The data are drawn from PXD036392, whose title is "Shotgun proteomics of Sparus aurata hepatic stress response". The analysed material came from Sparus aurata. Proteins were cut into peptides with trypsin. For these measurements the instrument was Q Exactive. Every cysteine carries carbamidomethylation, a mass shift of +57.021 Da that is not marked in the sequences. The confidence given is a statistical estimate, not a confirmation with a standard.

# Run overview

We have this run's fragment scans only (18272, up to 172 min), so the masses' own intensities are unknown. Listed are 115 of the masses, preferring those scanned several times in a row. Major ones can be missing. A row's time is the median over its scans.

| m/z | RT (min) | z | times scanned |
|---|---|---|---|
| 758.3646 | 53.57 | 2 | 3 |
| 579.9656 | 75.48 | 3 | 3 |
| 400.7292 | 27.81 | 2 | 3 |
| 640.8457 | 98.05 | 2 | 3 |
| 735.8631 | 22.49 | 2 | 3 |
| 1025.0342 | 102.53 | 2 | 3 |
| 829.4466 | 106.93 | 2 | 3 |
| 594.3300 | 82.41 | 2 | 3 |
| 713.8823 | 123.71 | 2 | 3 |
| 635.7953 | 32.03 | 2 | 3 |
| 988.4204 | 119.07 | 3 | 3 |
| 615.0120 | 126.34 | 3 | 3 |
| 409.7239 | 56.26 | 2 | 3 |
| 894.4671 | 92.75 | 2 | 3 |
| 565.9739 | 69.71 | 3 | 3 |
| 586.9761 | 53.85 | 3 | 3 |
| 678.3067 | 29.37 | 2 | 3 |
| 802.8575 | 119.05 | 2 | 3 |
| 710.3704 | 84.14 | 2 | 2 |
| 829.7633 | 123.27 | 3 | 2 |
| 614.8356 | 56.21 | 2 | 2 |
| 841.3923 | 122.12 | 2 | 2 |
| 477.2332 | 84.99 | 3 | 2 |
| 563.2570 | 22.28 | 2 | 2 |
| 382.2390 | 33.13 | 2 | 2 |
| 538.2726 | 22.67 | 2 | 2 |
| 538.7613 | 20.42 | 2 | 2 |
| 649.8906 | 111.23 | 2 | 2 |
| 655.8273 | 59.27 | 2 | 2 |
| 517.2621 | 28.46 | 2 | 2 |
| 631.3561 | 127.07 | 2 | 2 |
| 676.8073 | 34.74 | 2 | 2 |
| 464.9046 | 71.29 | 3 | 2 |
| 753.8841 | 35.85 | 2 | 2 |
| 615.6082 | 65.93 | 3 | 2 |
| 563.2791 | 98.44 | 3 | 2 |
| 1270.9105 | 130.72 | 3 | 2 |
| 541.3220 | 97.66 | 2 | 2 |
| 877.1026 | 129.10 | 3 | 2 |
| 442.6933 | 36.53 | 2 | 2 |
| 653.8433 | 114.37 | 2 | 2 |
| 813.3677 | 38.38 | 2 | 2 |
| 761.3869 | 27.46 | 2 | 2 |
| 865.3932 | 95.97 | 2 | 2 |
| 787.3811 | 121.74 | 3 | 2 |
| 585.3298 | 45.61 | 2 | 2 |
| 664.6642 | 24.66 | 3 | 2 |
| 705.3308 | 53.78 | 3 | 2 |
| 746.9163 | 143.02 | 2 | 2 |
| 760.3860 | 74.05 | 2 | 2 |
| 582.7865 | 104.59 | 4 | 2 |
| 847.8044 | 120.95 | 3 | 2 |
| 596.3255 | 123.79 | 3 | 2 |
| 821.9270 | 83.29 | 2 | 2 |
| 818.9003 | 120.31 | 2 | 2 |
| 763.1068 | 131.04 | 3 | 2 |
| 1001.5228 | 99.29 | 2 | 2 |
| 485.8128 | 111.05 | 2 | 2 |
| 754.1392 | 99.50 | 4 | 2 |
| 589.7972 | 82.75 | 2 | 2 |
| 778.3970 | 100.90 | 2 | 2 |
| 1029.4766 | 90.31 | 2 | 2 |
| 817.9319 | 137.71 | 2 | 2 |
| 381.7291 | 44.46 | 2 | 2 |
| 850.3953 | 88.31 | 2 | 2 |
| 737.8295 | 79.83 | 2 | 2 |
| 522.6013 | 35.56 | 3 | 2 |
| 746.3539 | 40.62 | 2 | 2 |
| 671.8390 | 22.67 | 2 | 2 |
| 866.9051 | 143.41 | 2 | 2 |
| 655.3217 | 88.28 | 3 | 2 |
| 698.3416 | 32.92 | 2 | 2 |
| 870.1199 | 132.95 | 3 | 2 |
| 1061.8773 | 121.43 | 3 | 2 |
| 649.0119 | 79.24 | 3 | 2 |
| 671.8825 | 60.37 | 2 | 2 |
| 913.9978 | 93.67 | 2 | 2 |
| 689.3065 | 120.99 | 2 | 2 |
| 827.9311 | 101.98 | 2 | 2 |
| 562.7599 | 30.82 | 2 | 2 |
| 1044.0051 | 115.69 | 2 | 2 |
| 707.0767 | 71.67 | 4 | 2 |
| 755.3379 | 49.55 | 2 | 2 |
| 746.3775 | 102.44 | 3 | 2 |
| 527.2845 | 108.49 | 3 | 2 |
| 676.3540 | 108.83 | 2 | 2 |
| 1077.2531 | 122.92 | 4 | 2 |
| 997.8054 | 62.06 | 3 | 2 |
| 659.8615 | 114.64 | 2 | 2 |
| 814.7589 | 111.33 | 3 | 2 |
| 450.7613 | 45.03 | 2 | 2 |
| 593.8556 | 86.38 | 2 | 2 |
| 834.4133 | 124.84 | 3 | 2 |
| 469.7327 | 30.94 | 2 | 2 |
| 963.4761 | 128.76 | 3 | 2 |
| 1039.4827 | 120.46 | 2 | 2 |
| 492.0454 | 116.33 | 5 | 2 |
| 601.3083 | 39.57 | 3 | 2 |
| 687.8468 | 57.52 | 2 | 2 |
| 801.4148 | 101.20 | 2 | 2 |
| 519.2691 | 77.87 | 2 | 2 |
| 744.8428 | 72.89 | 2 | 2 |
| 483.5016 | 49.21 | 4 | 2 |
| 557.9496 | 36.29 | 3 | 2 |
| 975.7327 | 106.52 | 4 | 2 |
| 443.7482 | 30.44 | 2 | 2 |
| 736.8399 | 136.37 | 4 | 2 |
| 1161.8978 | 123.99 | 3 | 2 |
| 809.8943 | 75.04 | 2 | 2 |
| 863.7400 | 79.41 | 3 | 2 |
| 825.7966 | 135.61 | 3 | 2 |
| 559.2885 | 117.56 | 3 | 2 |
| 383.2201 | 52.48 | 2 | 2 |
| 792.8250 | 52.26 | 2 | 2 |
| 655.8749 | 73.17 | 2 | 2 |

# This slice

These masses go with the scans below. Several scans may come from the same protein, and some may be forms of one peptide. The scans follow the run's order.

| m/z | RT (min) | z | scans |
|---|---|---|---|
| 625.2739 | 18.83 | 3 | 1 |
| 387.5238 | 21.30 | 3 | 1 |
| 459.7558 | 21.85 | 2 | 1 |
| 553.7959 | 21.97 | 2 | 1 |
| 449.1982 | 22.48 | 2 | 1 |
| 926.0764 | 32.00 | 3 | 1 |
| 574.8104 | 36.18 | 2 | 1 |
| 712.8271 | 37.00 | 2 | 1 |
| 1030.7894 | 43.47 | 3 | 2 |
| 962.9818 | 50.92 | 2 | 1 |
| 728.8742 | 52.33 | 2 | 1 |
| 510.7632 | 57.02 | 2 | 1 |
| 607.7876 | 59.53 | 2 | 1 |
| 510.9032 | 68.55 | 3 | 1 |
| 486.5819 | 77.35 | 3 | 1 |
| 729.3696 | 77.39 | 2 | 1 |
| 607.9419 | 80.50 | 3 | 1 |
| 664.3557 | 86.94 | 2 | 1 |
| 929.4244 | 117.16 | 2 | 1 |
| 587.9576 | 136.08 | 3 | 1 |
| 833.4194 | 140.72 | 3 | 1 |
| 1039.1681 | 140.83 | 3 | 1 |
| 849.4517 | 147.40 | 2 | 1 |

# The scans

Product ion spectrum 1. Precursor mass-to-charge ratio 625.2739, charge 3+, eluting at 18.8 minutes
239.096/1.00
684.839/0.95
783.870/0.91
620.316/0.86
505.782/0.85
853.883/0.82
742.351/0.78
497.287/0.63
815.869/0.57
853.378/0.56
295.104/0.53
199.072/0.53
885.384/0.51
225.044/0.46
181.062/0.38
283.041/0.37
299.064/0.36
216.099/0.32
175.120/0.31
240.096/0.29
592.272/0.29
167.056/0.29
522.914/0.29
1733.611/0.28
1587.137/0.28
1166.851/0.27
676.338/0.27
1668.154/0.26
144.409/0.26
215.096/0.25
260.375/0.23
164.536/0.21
Sequence: NEM(+15.99)DENDQTQRPPQR (99%)
Source protein: Y-box binding protein 2 (YBX2, A0A671W9V7)
Annotation:
175.120  y1
497.287  y4
505.782  y8++
620.316  y10++
684.839  y11++
742.351  y12++
815.869  y13++
783.870  y13-CH4SO++
216.099  a2

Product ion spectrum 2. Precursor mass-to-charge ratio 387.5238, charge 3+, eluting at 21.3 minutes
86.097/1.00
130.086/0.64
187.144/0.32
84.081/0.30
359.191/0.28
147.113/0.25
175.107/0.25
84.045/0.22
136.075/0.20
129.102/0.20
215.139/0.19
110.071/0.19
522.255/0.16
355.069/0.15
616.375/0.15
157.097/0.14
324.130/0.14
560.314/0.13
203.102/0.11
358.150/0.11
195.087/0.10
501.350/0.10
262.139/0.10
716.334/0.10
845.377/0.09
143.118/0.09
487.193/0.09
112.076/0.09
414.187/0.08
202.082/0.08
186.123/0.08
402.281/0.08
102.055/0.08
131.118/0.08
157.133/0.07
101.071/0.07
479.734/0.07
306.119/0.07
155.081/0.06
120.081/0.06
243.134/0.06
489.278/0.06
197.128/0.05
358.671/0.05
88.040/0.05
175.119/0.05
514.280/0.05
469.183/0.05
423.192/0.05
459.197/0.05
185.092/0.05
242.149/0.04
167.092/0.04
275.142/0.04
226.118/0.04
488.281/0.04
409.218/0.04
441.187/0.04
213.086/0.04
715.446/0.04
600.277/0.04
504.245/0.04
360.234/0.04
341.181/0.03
Sequence: TTLEGHYPDK (99%)
Source protein: Chromosome 11 open reading frame 54 (C11orf54, A0A671U1P1)
Annotation:
147.113  y1
262.139  y2
359.191  y3
522.255  y4
716.334  y6
358.671  y6++
845.377  y7
423.192  y7++
479.734  y8++
203.102  b2
129.102  y1-H2O
130.086  y1-NH3
341.181  y3-H2O
504.245  y4-H2O
414.187  y7-H2O++
185.092  b2-H2O
175.107  a2
167.092  internal GH-CO
187.144  internal TL-CO
195.087  internal GH
197.128  internal TL-H2O
213.086  internal PD
215.139  internal TL
243.134  internal LE
306.119  internal EGH-H2O
324.130  internal EGH
358.150  internal GHY
487.193  internal EGHY
84.045  imm. E-H2O
84.081  imm. K-NH3
86.097  imm. L/I
88.040  imm. D
102.055  imm. E
110.071  imm. H
136.075  imm. Y

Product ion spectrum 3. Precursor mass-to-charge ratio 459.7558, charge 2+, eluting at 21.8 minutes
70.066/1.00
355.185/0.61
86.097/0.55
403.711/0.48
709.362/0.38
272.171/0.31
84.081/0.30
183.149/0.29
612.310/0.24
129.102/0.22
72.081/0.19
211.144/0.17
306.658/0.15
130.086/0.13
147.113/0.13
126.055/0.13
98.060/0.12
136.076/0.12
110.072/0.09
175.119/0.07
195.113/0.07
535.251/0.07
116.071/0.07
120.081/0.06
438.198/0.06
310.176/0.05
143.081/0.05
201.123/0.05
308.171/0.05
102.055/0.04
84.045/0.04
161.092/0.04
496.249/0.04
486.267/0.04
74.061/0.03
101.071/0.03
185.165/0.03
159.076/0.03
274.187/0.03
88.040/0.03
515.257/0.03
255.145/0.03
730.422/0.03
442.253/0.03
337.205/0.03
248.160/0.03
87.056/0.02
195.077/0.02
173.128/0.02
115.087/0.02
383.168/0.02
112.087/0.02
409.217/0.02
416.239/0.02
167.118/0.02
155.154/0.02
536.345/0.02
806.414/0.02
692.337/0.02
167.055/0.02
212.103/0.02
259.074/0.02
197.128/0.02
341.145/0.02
Sequence: STGHLIYK (90%)
Source protein: Elongation factor 1-alpha (LOC115578802, A0A671YVJ2)
Annotation:
147.113  y1
310.176  y2
536.345  y4
337.205  y5++
730.422  y6
416.239  y7++
383.168  b4
496.249  b5
129.102  y1-H2O
130.086  y1-NH3
161.092  a2
74.061  imm. T
84.081  imm. K-NH3
86.097  imm. L/I
110.072  imm. H
136.076  imm. Y

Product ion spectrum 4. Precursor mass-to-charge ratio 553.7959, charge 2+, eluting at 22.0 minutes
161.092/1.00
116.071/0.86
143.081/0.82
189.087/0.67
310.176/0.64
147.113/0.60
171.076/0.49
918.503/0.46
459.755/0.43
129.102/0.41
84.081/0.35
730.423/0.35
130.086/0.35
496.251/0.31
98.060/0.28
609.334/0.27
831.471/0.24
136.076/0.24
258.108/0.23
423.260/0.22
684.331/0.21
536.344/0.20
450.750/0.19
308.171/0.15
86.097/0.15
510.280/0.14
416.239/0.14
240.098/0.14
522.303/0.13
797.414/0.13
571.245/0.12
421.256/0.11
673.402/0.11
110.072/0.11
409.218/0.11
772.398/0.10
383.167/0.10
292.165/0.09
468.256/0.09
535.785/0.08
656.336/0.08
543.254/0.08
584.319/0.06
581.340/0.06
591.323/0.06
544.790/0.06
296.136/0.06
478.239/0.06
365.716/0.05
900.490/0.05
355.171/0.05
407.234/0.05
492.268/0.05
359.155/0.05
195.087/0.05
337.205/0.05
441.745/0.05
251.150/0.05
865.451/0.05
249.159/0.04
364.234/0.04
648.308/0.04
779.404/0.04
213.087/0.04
Compared with scan 3, the neutral mass is about 188.08 Da heavier. The peaks in common include that scan's y1, y2, y4, y5++, y6 and y7++. Shifted by that mass: that scan's b4 to 571.245 (b6 here), b5 to 684.331 (b7 here).
Sequence: STSTGHLIYK (99%)
Source protein: Elongation factor 1-alpha (LOC115578802, A0A671YVJ2)
Annotation:
147.113  y1
310.176  y2
423.260  y3
536.344  y4
673.402  y5
337.205  y5++
730.423  y6
365.716  y6++
831.471  y7
416.239  y7++
918.503  y8
459.755  y8++
510.280  y9++
189.087  b2
571.245  b6
684.331  b7
797.414  b8
129.102  y1-H2O
130.086  y1-NH3
292.165  y2-H2O
407.234  y7-H2O++
900.490  y8-H2O
450.750  y8-H2O++
171.076  b2-H2O
258.108  b3-H2O
359.155  b4-H2O
779.404  b8-H2O
161.092  a2
543.254  a6
656.336  a7
544.790  precursor-H2O++
195.087  internal GH
251.150  internal HL
296.136  internal TGH
308.171  internal GHL
364.234  internal HLI
383.167  internal STGH
409.218  internal TGHL
421.256  internal GHLI
84.081  imm. K-NH3
86.097  imm. L/I
110.072  imm. H
136.076  imm. Y

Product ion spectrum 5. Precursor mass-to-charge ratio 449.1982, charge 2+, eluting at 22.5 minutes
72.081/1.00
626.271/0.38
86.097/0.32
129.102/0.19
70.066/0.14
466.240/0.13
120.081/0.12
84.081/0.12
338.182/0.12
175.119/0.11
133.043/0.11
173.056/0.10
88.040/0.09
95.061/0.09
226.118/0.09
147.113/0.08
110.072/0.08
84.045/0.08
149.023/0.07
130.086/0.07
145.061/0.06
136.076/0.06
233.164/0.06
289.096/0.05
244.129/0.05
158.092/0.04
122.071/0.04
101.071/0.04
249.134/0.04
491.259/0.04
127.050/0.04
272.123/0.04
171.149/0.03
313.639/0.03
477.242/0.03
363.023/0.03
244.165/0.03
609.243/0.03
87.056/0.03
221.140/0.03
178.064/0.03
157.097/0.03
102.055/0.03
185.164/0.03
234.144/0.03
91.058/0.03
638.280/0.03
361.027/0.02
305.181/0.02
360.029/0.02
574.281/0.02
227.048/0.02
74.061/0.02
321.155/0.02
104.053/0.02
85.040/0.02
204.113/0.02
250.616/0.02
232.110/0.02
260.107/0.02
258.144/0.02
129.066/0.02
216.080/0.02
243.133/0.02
Sequence: DGVCQYR (95%)
Source protein: Group XIIB secretory phospholipase A2-like protein (PLA2G12B, A0A671TP37)
Annotation:
175.119  y1
338.182  y2
466.240  y3
626.271  y4
313.639  y4++
173.056  b2
272.123  b3
158.092  y1-NH3
321.155  y2-NH3
609.243  y4-NH3
88.040  a1
145.061  a2
244.129  a3
129.102  internal GV-CO
157.097  internal GV
232.110  internal VC-CO
260.107  internal VC
289.096  internal CQ
72.081  imm. V
84.045  imm. Q-NH3
101.071  imm. Q
133.043  imm. C(cam)
136.076  imm. Y

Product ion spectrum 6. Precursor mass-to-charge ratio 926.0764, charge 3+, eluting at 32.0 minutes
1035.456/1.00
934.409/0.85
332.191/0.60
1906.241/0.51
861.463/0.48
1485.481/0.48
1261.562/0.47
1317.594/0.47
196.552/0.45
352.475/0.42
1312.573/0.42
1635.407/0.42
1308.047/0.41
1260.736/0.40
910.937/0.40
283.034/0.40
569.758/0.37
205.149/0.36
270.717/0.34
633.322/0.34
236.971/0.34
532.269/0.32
Sequence: SPEQGEVTQTEGSEGPQTN(+0.98)GETAEGQK (55%)
Source protein: Y-box binding protein 2 (YBX2, A0A671W9V7), if the peptide is right
Annotation:
332.191  y3
532.269  y5
633.322  y6
934.409  y9
1035.456  y10
1317.594  y13
1312.573  b13-H2O

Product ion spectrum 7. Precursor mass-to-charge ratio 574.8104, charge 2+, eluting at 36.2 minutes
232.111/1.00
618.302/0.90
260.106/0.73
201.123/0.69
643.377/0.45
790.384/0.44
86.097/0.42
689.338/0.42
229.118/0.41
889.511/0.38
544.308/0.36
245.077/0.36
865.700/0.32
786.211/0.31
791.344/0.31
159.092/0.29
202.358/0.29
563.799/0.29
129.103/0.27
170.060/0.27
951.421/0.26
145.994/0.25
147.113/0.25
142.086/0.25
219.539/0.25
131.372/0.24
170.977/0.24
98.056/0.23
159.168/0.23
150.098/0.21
Sequence: CVFVVGPDKK (90%)
Source protein: Peroxiredoxin-6 (prdx6, A0A671V7L5)
Annotation:
147.113  y1
544.308  y5
643.377  y6
889.511  y8
260.106  b2
129.103  y1-H2O
232.111  a2

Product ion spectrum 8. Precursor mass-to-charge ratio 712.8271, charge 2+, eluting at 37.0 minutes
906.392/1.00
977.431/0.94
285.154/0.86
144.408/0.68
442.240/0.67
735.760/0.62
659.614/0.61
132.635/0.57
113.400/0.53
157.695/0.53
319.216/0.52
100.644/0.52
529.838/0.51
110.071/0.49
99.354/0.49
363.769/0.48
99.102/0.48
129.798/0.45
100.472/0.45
Sequence: LGNYAGAVQDCEK (90%)
Source protein: Small glutamine-rich tetratricopeptide repeat-containing protein alpha (SGTA, A0A671UIG8)
Annotation:
906.392  y8
977.431  y9
285.154  b3

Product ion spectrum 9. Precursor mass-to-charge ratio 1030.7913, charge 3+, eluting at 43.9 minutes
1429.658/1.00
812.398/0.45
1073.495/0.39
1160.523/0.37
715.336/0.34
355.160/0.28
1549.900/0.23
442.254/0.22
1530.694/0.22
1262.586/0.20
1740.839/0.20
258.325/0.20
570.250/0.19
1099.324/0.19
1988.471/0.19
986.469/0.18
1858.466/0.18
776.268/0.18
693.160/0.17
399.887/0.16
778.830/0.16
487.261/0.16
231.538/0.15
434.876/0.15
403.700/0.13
Sequence: VCIYIYVCVCVCVCVCVCVCVFSL (50%)
Source protein: Metal transporter (CNNM3, A0A671TMI3), if the peptide is right
Annotation:
812.398  b6
1429.658  b11

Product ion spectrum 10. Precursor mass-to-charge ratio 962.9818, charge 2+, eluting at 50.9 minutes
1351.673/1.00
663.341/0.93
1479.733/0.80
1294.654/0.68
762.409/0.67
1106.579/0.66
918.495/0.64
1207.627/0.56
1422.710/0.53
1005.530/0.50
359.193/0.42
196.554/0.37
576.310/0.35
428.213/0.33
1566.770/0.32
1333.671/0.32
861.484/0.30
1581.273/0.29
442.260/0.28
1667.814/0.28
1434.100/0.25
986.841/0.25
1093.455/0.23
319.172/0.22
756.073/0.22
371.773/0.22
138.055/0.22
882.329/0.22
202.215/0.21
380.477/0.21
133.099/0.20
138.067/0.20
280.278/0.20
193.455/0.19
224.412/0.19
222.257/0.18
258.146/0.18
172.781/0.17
Sequence: GSITSTTNSGTLSSAADAKR (60%)
Source protein: HTH psq-type domain-containing protein (lcorl, A0A671X8P9), if the peptide is right
Annotation:
918.495  y9
1479.733  y15
1566.770  y16
1667.814  y17
258.146  b3
359.193  b4
428.213  b5-H2O

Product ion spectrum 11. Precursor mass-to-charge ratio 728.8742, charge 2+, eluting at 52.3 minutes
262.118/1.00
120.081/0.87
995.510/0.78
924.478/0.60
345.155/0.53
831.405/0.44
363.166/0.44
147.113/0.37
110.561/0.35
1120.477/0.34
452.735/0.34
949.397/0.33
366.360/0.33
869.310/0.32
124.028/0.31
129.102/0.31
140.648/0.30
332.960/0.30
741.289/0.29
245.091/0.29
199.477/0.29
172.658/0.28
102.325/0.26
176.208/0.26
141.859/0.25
Sequence: FNTVASYQTAVQK (90%)
Source protein: Ferroptosis suppressor protein 1 (AIFM2, A0A671Y4J6)
Annotation:
147.113  y1
924.478  y8
995.510  y9
262.118  b2
363.166  b3
129.102  y1-H2O
245.091  b2-NH3
345.155  b3-H2O
120.081  imm. F

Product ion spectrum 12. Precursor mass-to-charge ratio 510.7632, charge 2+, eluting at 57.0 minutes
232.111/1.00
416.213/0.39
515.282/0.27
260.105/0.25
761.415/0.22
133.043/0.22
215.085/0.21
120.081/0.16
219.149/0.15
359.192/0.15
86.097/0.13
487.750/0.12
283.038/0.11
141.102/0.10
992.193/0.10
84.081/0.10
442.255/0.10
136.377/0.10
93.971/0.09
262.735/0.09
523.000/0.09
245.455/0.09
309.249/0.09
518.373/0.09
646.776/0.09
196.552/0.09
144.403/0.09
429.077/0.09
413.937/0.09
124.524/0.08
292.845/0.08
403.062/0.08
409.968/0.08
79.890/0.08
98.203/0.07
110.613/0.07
Compared with scan 7, the neutral mass is about 128.09 Da lighter. The peaks in common include scan 7's b2. Moved by the same mass: that scan's y5 to 416.213 (y4 here), y6 to 515.282 (y5 here), y8 to 761.415 (y7 here).
Sequence: CVFVVGPDK (99%)
Source protein: Peroxiredoxin-6 (prdx6, A0A671V7L5)
Annotation:
359.192  y3
416.213  y4
515.282  y5
761.415  y7
260.105  b2
133.043  a1
232.111  a2
84.081  imm. K-NH3
120.081  imm. F

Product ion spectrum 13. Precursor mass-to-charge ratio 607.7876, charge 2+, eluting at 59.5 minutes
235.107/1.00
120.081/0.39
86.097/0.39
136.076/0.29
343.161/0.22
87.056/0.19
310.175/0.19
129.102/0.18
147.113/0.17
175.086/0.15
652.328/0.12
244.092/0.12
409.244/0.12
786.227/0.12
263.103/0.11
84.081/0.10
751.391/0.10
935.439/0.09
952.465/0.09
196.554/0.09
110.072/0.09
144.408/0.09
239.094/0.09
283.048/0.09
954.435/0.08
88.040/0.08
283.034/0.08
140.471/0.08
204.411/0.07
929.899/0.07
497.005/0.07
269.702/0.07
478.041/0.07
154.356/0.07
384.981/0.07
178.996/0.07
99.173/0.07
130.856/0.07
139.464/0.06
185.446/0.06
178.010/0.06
Sequence: DFNSVNEVYK (99%)
Source protein: 2-iminobutanoate/2-iminopropanoate deaminase (RIDA, A0A671U0Y2)
Annotation:
147.113  y1
310.175  y2
409.244  y3
652.328  y5
751.391  y6
952.465  y8
263.103  b2
129.102  y1-H2O
935.439  y8-NH3
88.040  a1
235.107  a2
244.092  internal NE
343.161  internal VNE
84.081  imm. K-NH3
87.056  imm. N
120.081  imm. F
136.076  imm. Y

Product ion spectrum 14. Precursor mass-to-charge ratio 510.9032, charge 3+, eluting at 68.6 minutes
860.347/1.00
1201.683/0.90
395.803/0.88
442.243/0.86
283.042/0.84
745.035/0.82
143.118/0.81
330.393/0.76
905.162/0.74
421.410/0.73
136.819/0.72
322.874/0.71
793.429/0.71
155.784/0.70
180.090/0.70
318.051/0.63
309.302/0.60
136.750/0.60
Sequence: DRSECHKVDQEK (60%)
Source protein: NACHT, LRR and PYD domains-containing protein 3-like (LOC115576262, A0A671XV88), if the peptide is right
Annotation:
442.243  y7++
180.090  b3++

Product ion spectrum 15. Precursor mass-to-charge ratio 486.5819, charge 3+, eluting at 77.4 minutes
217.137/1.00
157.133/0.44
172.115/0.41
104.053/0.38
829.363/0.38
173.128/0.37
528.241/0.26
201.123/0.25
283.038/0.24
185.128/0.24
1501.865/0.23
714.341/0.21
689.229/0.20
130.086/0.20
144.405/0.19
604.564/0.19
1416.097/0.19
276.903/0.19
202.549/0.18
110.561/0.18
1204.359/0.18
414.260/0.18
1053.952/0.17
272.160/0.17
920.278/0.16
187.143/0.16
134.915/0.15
Sequence: MIALSIDSVEDHK (90%)
Source protein: Peroxiredoxin-6 (prdx6, A0A671V7L5)
Annotation:
528.241  y4
714.341  y6
829.363  y7
130.086  y1-NH3
217.137  a2
272.160  internal ALS
104.053  imm. M

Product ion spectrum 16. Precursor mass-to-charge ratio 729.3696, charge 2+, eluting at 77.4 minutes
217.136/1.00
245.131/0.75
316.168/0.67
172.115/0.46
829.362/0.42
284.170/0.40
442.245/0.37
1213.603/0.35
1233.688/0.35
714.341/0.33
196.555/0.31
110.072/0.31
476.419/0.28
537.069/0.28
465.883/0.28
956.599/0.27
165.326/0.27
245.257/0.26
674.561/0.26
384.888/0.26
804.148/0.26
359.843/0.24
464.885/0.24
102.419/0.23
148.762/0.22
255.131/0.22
Sequence: MIALSIDSVEDHK (90%)
Source protein: Peroxiredoxin-6 (prdx6, A0A671V7L5)
Annotation:
284.170  y2
714.341  y6
829.362  y7
1213.603  y11
245.131  b2
316.168  b3
217.136  a2
110.072  imm. H

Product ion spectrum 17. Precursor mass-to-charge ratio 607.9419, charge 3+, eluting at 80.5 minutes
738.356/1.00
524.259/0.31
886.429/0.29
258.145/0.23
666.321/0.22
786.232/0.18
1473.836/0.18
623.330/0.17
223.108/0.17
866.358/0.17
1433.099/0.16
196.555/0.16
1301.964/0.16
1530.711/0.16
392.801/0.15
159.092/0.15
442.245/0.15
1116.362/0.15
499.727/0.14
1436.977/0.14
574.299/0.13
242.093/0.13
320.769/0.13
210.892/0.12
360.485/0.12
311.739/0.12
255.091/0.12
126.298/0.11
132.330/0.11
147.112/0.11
Sequence: RFGYVDFASEEDMQK (90%)
Source protein: Nucleolin (ncl, A0A671Z3U5)
Annotation:
147.112  y1
866.358  y7
524.259  b4
623.330  b5
738.356  b6
258.145  y2-NH3

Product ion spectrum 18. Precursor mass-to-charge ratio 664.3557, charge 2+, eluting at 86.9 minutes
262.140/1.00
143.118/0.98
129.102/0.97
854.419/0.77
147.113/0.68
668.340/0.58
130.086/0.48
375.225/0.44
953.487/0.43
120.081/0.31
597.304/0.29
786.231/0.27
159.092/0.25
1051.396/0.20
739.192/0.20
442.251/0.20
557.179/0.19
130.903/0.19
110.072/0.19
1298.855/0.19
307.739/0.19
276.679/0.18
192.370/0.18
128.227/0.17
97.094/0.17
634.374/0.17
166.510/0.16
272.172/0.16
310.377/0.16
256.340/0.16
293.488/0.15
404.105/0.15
Sequence: SSFKFAWVLDK (99%)
Source protein: a variant or close relative of Elongation factor 1-alpha (LOC115578802, A0A671YVJ2)
Annotation:
147.113  y1
262.140  y2
375.225  y3
597.304  b5
668.340  b6
854.419  b7
953.487  b8
129.102  y1-H2O
130.086  y1-NH3
120.081  imm. F
159.092  imm. W

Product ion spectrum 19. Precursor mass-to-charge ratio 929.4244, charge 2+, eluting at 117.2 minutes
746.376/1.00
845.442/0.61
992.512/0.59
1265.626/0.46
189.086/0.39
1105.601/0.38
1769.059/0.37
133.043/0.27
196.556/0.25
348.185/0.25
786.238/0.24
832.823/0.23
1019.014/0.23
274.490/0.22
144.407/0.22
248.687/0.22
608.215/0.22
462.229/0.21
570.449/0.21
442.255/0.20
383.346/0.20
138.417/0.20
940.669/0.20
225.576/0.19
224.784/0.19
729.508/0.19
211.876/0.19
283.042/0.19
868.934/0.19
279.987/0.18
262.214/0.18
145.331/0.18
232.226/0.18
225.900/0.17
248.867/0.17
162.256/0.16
Sequence: SEGDGFCLFVGNLNSNK (90%)
Source protein: Nucleolin (ncl, A0A671Z3U5)
Annotation:
348.185  y3
462.229  y4
746.376  y7
845.442  y8
992.512  y9
1105.601  y10
1265.626  y11
189.086  a2
133.043  imm. C(cam)

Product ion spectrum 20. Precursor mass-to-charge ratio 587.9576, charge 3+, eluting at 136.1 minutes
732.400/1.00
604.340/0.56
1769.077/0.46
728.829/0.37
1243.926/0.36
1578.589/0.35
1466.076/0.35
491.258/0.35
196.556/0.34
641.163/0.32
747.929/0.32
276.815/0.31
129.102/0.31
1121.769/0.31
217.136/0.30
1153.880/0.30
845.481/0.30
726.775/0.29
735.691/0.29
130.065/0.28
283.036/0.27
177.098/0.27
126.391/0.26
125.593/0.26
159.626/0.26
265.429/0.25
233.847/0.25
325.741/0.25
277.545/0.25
Sequence: ICDQWDVLGALTQSR (90%)
Source protein: Actinin alpha 4 (ACTN4, A0A671WKF9)
Annotation:
491.258  y4
604.340  y5
732.400  y7
845.481  y8

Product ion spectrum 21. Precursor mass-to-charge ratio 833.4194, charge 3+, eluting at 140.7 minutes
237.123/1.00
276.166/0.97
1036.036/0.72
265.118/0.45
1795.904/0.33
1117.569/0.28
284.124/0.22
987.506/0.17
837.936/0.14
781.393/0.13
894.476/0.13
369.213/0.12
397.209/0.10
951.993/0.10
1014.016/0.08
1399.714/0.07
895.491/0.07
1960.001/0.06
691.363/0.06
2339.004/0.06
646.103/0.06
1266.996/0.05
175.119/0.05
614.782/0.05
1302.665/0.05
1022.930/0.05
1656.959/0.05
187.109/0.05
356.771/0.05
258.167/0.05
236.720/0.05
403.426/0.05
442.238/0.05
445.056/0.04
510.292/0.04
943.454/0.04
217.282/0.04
Sequence: TYYPADILTLEAEIRQETDTR (90%)
Source protein: Alpha glucosidase 2 (gaa2, A0A671TJB7)
Annotation:
175.119  y1
276.166  y2
781.393  y13++
837.936  y14++
894.476  y15++
951.993  y16++
987.506  y17++
1036.036  y18++
1117.569  y19++
265.118  b2
237.123  a2
284.124  internal PAD
397.209  internal PADI
510.292  internal PADIL

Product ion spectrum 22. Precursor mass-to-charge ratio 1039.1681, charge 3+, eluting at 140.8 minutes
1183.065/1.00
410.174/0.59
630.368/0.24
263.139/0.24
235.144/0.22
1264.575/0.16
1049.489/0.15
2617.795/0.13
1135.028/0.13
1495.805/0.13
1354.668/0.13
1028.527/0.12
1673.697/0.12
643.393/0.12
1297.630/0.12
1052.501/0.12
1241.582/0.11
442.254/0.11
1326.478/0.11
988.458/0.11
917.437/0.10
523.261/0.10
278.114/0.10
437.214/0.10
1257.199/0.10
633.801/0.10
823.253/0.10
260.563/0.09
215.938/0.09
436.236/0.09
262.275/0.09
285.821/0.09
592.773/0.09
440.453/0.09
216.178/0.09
Sequence: YVM(+15.99)ILDPGISSSQPEGSYWPFDEGLRR (60%)
Source protein: Alpha glucosidase 2 (gaa2, A0A671TJB7), if the peptide is right
Annotation:
630.368  y5
1049.489  y18++
1183.065  y21++
263.139  b2
410.174  b3
523.261  b4
235.144  a2

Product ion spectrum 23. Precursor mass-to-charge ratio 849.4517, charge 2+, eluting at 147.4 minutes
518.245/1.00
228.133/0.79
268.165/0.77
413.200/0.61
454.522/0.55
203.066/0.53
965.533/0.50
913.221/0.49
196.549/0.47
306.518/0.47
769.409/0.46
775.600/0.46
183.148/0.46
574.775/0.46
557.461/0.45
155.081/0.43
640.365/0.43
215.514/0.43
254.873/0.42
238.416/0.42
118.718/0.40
Sequence: GGLVEIEAVAALGPLSDS (60%)
Source protein: 2-iminobutanoate/2-iminopropanoate deaminase (RIDA, A0A671U0Y2), if the peptide is right
Annotation:
518.245  y5
228.133  b3
769.409  b8
203.066  y2-H2O
268.165  internal LGP
413.200  internal PLSD

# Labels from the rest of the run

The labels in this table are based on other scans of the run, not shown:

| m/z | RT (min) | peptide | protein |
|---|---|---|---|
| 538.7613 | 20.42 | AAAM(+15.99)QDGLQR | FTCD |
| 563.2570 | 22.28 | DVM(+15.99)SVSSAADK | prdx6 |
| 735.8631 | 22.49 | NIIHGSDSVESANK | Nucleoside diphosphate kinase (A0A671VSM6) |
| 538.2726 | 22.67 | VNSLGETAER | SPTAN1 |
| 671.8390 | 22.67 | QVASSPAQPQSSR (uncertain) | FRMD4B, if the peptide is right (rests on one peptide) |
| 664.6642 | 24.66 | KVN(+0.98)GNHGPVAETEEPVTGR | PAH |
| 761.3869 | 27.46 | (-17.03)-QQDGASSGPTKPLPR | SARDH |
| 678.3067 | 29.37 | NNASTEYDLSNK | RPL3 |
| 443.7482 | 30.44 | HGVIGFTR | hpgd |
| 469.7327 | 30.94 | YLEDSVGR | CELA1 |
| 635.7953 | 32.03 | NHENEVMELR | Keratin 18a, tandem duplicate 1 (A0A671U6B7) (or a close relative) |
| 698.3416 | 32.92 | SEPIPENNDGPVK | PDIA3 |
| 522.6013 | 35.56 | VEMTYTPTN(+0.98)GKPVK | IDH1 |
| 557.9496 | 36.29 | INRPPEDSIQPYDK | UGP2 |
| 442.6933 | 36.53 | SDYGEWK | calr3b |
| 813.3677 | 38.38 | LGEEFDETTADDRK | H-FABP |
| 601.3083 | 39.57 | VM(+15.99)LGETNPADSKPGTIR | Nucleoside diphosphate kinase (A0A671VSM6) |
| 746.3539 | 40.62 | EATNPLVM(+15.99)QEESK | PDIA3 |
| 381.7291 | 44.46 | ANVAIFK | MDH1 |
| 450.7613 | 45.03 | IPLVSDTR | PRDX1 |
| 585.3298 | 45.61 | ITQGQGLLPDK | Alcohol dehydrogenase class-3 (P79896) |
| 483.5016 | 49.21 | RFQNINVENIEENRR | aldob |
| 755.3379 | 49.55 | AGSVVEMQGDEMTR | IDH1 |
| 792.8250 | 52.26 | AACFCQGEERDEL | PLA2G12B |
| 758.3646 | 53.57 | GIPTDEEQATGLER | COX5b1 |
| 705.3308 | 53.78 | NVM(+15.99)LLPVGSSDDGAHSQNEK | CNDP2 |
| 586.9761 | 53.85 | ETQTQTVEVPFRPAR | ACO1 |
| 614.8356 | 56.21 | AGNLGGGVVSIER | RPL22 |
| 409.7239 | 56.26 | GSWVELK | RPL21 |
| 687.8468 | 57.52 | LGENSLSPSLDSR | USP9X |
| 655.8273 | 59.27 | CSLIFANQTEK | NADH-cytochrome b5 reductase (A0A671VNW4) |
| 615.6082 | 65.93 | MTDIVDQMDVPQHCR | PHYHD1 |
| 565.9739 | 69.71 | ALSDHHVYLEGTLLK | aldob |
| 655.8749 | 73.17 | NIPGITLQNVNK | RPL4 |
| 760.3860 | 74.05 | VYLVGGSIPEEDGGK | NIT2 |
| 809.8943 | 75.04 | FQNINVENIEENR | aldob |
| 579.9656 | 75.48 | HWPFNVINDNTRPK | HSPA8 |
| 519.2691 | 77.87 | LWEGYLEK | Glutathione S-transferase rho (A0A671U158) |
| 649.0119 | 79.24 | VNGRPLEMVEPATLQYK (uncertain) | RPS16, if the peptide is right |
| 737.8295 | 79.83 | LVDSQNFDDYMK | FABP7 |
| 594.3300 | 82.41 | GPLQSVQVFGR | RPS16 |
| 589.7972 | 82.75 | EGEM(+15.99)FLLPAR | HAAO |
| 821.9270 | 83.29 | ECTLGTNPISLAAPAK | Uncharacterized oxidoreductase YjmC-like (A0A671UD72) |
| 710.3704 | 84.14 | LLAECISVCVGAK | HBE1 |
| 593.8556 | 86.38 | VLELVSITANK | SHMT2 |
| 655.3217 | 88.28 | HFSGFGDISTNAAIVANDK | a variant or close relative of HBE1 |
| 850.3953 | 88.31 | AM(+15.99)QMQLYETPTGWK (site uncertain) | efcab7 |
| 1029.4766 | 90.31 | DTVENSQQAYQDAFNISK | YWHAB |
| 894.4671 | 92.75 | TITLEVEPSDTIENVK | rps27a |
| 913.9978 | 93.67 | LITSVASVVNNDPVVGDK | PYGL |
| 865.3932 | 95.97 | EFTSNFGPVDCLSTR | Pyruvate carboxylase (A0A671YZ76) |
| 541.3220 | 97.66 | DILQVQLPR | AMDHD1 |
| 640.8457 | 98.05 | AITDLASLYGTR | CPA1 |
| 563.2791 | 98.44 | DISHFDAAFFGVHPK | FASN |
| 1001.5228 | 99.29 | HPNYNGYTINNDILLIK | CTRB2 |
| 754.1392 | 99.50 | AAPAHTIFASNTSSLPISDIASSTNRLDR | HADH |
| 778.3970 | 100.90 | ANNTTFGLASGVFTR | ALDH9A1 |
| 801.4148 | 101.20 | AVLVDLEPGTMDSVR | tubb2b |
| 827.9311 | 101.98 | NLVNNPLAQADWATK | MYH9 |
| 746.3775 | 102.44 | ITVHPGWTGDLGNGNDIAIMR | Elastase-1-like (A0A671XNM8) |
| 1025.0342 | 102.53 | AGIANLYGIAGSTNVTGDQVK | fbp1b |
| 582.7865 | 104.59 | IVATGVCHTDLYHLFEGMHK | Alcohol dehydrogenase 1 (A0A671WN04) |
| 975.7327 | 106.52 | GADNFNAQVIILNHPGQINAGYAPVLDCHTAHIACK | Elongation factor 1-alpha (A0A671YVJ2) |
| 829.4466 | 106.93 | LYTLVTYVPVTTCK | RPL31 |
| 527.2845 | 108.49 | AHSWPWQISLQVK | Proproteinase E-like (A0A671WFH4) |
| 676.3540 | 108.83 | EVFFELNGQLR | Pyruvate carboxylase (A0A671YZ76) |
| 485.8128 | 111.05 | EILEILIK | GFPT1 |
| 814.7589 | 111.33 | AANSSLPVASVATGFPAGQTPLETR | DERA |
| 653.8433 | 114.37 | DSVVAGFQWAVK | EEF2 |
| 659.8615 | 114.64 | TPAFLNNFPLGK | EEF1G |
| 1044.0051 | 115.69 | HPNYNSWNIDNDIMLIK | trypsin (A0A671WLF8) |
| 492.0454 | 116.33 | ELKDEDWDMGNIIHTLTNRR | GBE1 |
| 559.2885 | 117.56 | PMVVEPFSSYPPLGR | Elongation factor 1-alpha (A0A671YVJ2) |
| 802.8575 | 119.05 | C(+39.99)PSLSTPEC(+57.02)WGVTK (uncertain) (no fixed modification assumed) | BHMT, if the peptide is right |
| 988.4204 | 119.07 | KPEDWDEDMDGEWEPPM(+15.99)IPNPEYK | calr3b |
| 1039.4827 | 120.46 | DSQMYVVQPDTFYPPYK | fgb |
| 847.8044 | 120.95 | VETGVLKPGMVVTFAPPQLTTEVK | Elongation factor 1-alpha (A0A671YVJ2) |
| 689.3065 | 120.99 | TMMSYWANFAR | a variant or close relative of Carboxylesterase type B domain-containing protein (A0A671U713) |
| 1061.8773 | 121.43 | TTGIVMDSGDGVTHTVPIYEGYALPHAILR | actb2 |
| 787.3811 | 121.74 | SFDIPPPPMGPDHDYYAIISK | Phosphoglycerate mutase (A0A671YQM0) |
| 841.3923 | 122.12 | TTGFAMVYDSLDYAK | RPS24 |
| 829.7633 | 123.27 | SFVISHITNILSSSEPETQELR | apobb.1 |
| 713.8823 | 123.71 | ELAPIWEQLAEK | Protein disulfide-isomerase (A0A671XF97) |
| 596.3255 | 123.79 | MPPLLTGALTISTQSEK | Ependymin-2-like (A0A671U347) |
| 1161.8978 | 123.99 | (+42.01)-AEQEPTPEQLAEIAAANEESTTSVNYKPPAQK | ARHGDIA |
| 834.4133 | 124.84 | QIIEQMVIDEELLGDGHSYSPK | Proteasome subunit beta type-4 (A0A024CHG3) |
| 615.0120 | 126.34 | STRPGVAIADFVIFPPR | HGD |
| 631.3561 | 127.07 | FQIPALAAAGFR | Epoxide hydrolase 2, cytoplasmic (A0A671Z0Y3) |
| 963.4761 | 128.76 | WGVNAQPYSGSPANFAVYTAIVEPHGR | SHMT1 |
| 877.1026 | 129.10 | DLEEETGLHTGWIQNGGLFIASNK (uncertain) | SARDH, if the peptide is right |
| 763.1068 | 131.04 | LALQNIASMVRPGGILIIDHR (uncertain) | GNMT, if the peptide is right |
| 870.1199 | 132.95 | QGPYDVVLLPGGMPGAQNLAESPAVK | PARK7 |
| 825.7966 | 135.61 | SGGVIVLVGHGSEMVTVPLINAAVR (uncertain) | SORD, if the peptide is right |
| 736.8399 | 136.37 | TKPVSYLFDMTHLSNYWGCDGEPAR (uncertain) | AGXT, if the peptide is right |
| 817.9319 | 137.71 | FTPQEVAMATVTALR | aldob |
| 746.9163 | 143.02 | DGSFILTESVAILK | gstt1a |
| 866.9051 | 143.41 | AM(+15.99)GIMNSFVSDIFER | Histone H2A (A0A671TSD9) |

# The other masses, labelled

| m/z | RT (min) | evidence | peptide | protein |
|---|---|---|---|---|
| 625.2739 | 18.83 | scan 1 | NEM(+15.99)DENDQTQRPPQR | YBX2 |
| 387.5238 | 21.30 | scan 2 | TTLEGHYPDK | C11orf54 |
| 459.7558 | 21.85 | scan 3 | STGHLIYK | Elongation factor 1-alpha (A0A671YVJ2) |
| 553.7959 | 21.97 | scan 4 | STSTGHLIYK | Elongation factor 1-alpha (A0A671YVJ2) |
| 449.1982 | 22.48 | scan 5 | DGVCQYR | PLA2G12B |
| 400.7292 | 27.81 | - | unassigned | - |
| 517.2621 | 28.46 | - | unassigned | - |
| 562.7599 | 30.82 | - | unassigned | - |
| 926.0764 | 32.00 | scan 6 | SPEQGEVTQTEGSEGPQTN(+0.98)GETAEGQK (uncertain) | YBX2, if the peptide is right |
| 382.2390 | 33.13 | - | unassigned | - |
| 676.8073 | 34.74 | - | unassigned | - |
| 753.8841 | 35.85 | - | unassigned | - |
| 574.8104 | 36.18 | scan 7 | CVFVVGPDKK | prdx6 |
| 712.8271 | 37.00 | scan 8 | LGNYAGAVQDCEK | SGTA |
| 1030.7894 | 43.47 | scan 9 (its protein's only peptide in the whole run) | VCIYIYVCVCVCVCVCVCVCVFSL (uncertain) | CNNM3, if the peptide is right (rests on one peptide) |
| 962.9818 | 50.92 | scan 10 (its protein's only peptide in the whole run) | GSITSTTNSGTLSSAADAKR (uncertain) | lcorl, if the peptide is right (rests on one peptide) |
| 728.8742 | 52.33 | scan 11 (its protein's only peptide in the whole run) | FNTVASYQTAVQK | AIFM2 (rests on one peptide) |
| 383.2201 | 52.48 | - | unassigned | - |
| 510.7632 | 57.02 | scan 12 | CVFVVGPDK | prdx6 |
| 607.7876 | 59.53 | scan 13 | DFNSVNEVYK | RIDA |
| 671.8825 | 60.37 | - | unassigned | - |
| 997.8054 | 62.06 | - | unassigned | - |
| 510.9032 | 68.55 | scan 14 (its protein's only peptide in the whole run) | DRSECHKVDQEK (uncertain) | NACHT, LRR and PYD domains-containing protein 3-like (A0A671XV88), if the peptide is right (rests on one peptide) |
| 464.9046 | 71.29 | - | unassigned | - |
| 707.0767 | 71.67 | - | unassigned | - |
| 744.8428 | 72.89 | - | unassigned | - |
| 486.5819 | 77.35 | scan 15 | MIALSIDSVEDHK | prdx6 |
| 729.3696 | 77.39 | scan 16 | MIALSIDSVEDHK | prdx6 |
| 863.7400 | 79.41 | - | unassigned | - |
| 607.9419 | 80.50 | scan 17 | RFGYVDFASEEDMQK | ncl |
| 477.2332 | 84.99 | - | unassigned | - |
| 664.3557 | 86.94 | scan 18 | SSFKFAWVLDK | a variant or close relative of Elongation factor 1-alpha (A0A671YVJ2) |
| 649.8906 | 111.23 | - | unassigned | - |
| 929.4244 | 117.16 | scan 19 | SEGDGFCLFVGNLNSNK | ncl |
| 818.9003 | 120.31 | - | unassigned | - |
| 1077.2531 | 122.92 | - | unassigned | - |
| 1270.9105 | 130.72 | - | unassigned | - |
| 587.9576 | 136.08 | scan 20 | ICDQWDVLGALTQSR | ACTN4 |
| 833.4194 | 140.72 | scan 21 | TYYPADILTLEAEIRQETDTR | gaa2 |
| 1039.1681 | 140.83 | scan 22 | YVM(+15.99)ILDPGISSSQPEGSYWPFDEGLRR (uncertain) | gaa2, if the peptide is right |
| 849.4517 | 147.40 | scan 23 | GGLVEIEAVAALGPLSDS (uncertain) | RIDA, if the peptide is right |

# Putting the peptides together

- Scans 3, 4 and 18: 3 peptides of Elongation factor 1-alpha (LOC115578802, A0A671YVJ2) or of its close relatives.
- Scans 7, 12, 15 and 16: 3 peptides of Peroxiredoxin-6 (prdx6, A0A671V7L5). These scans cover residues 67-79 and 131-140 of its 229 residues.
- Scans 17 and 19: 2 peptides of Nucleolin (ncl, A0A671Z3U5). These scans cover residues 263-279 and 309-323 of its 694 residues.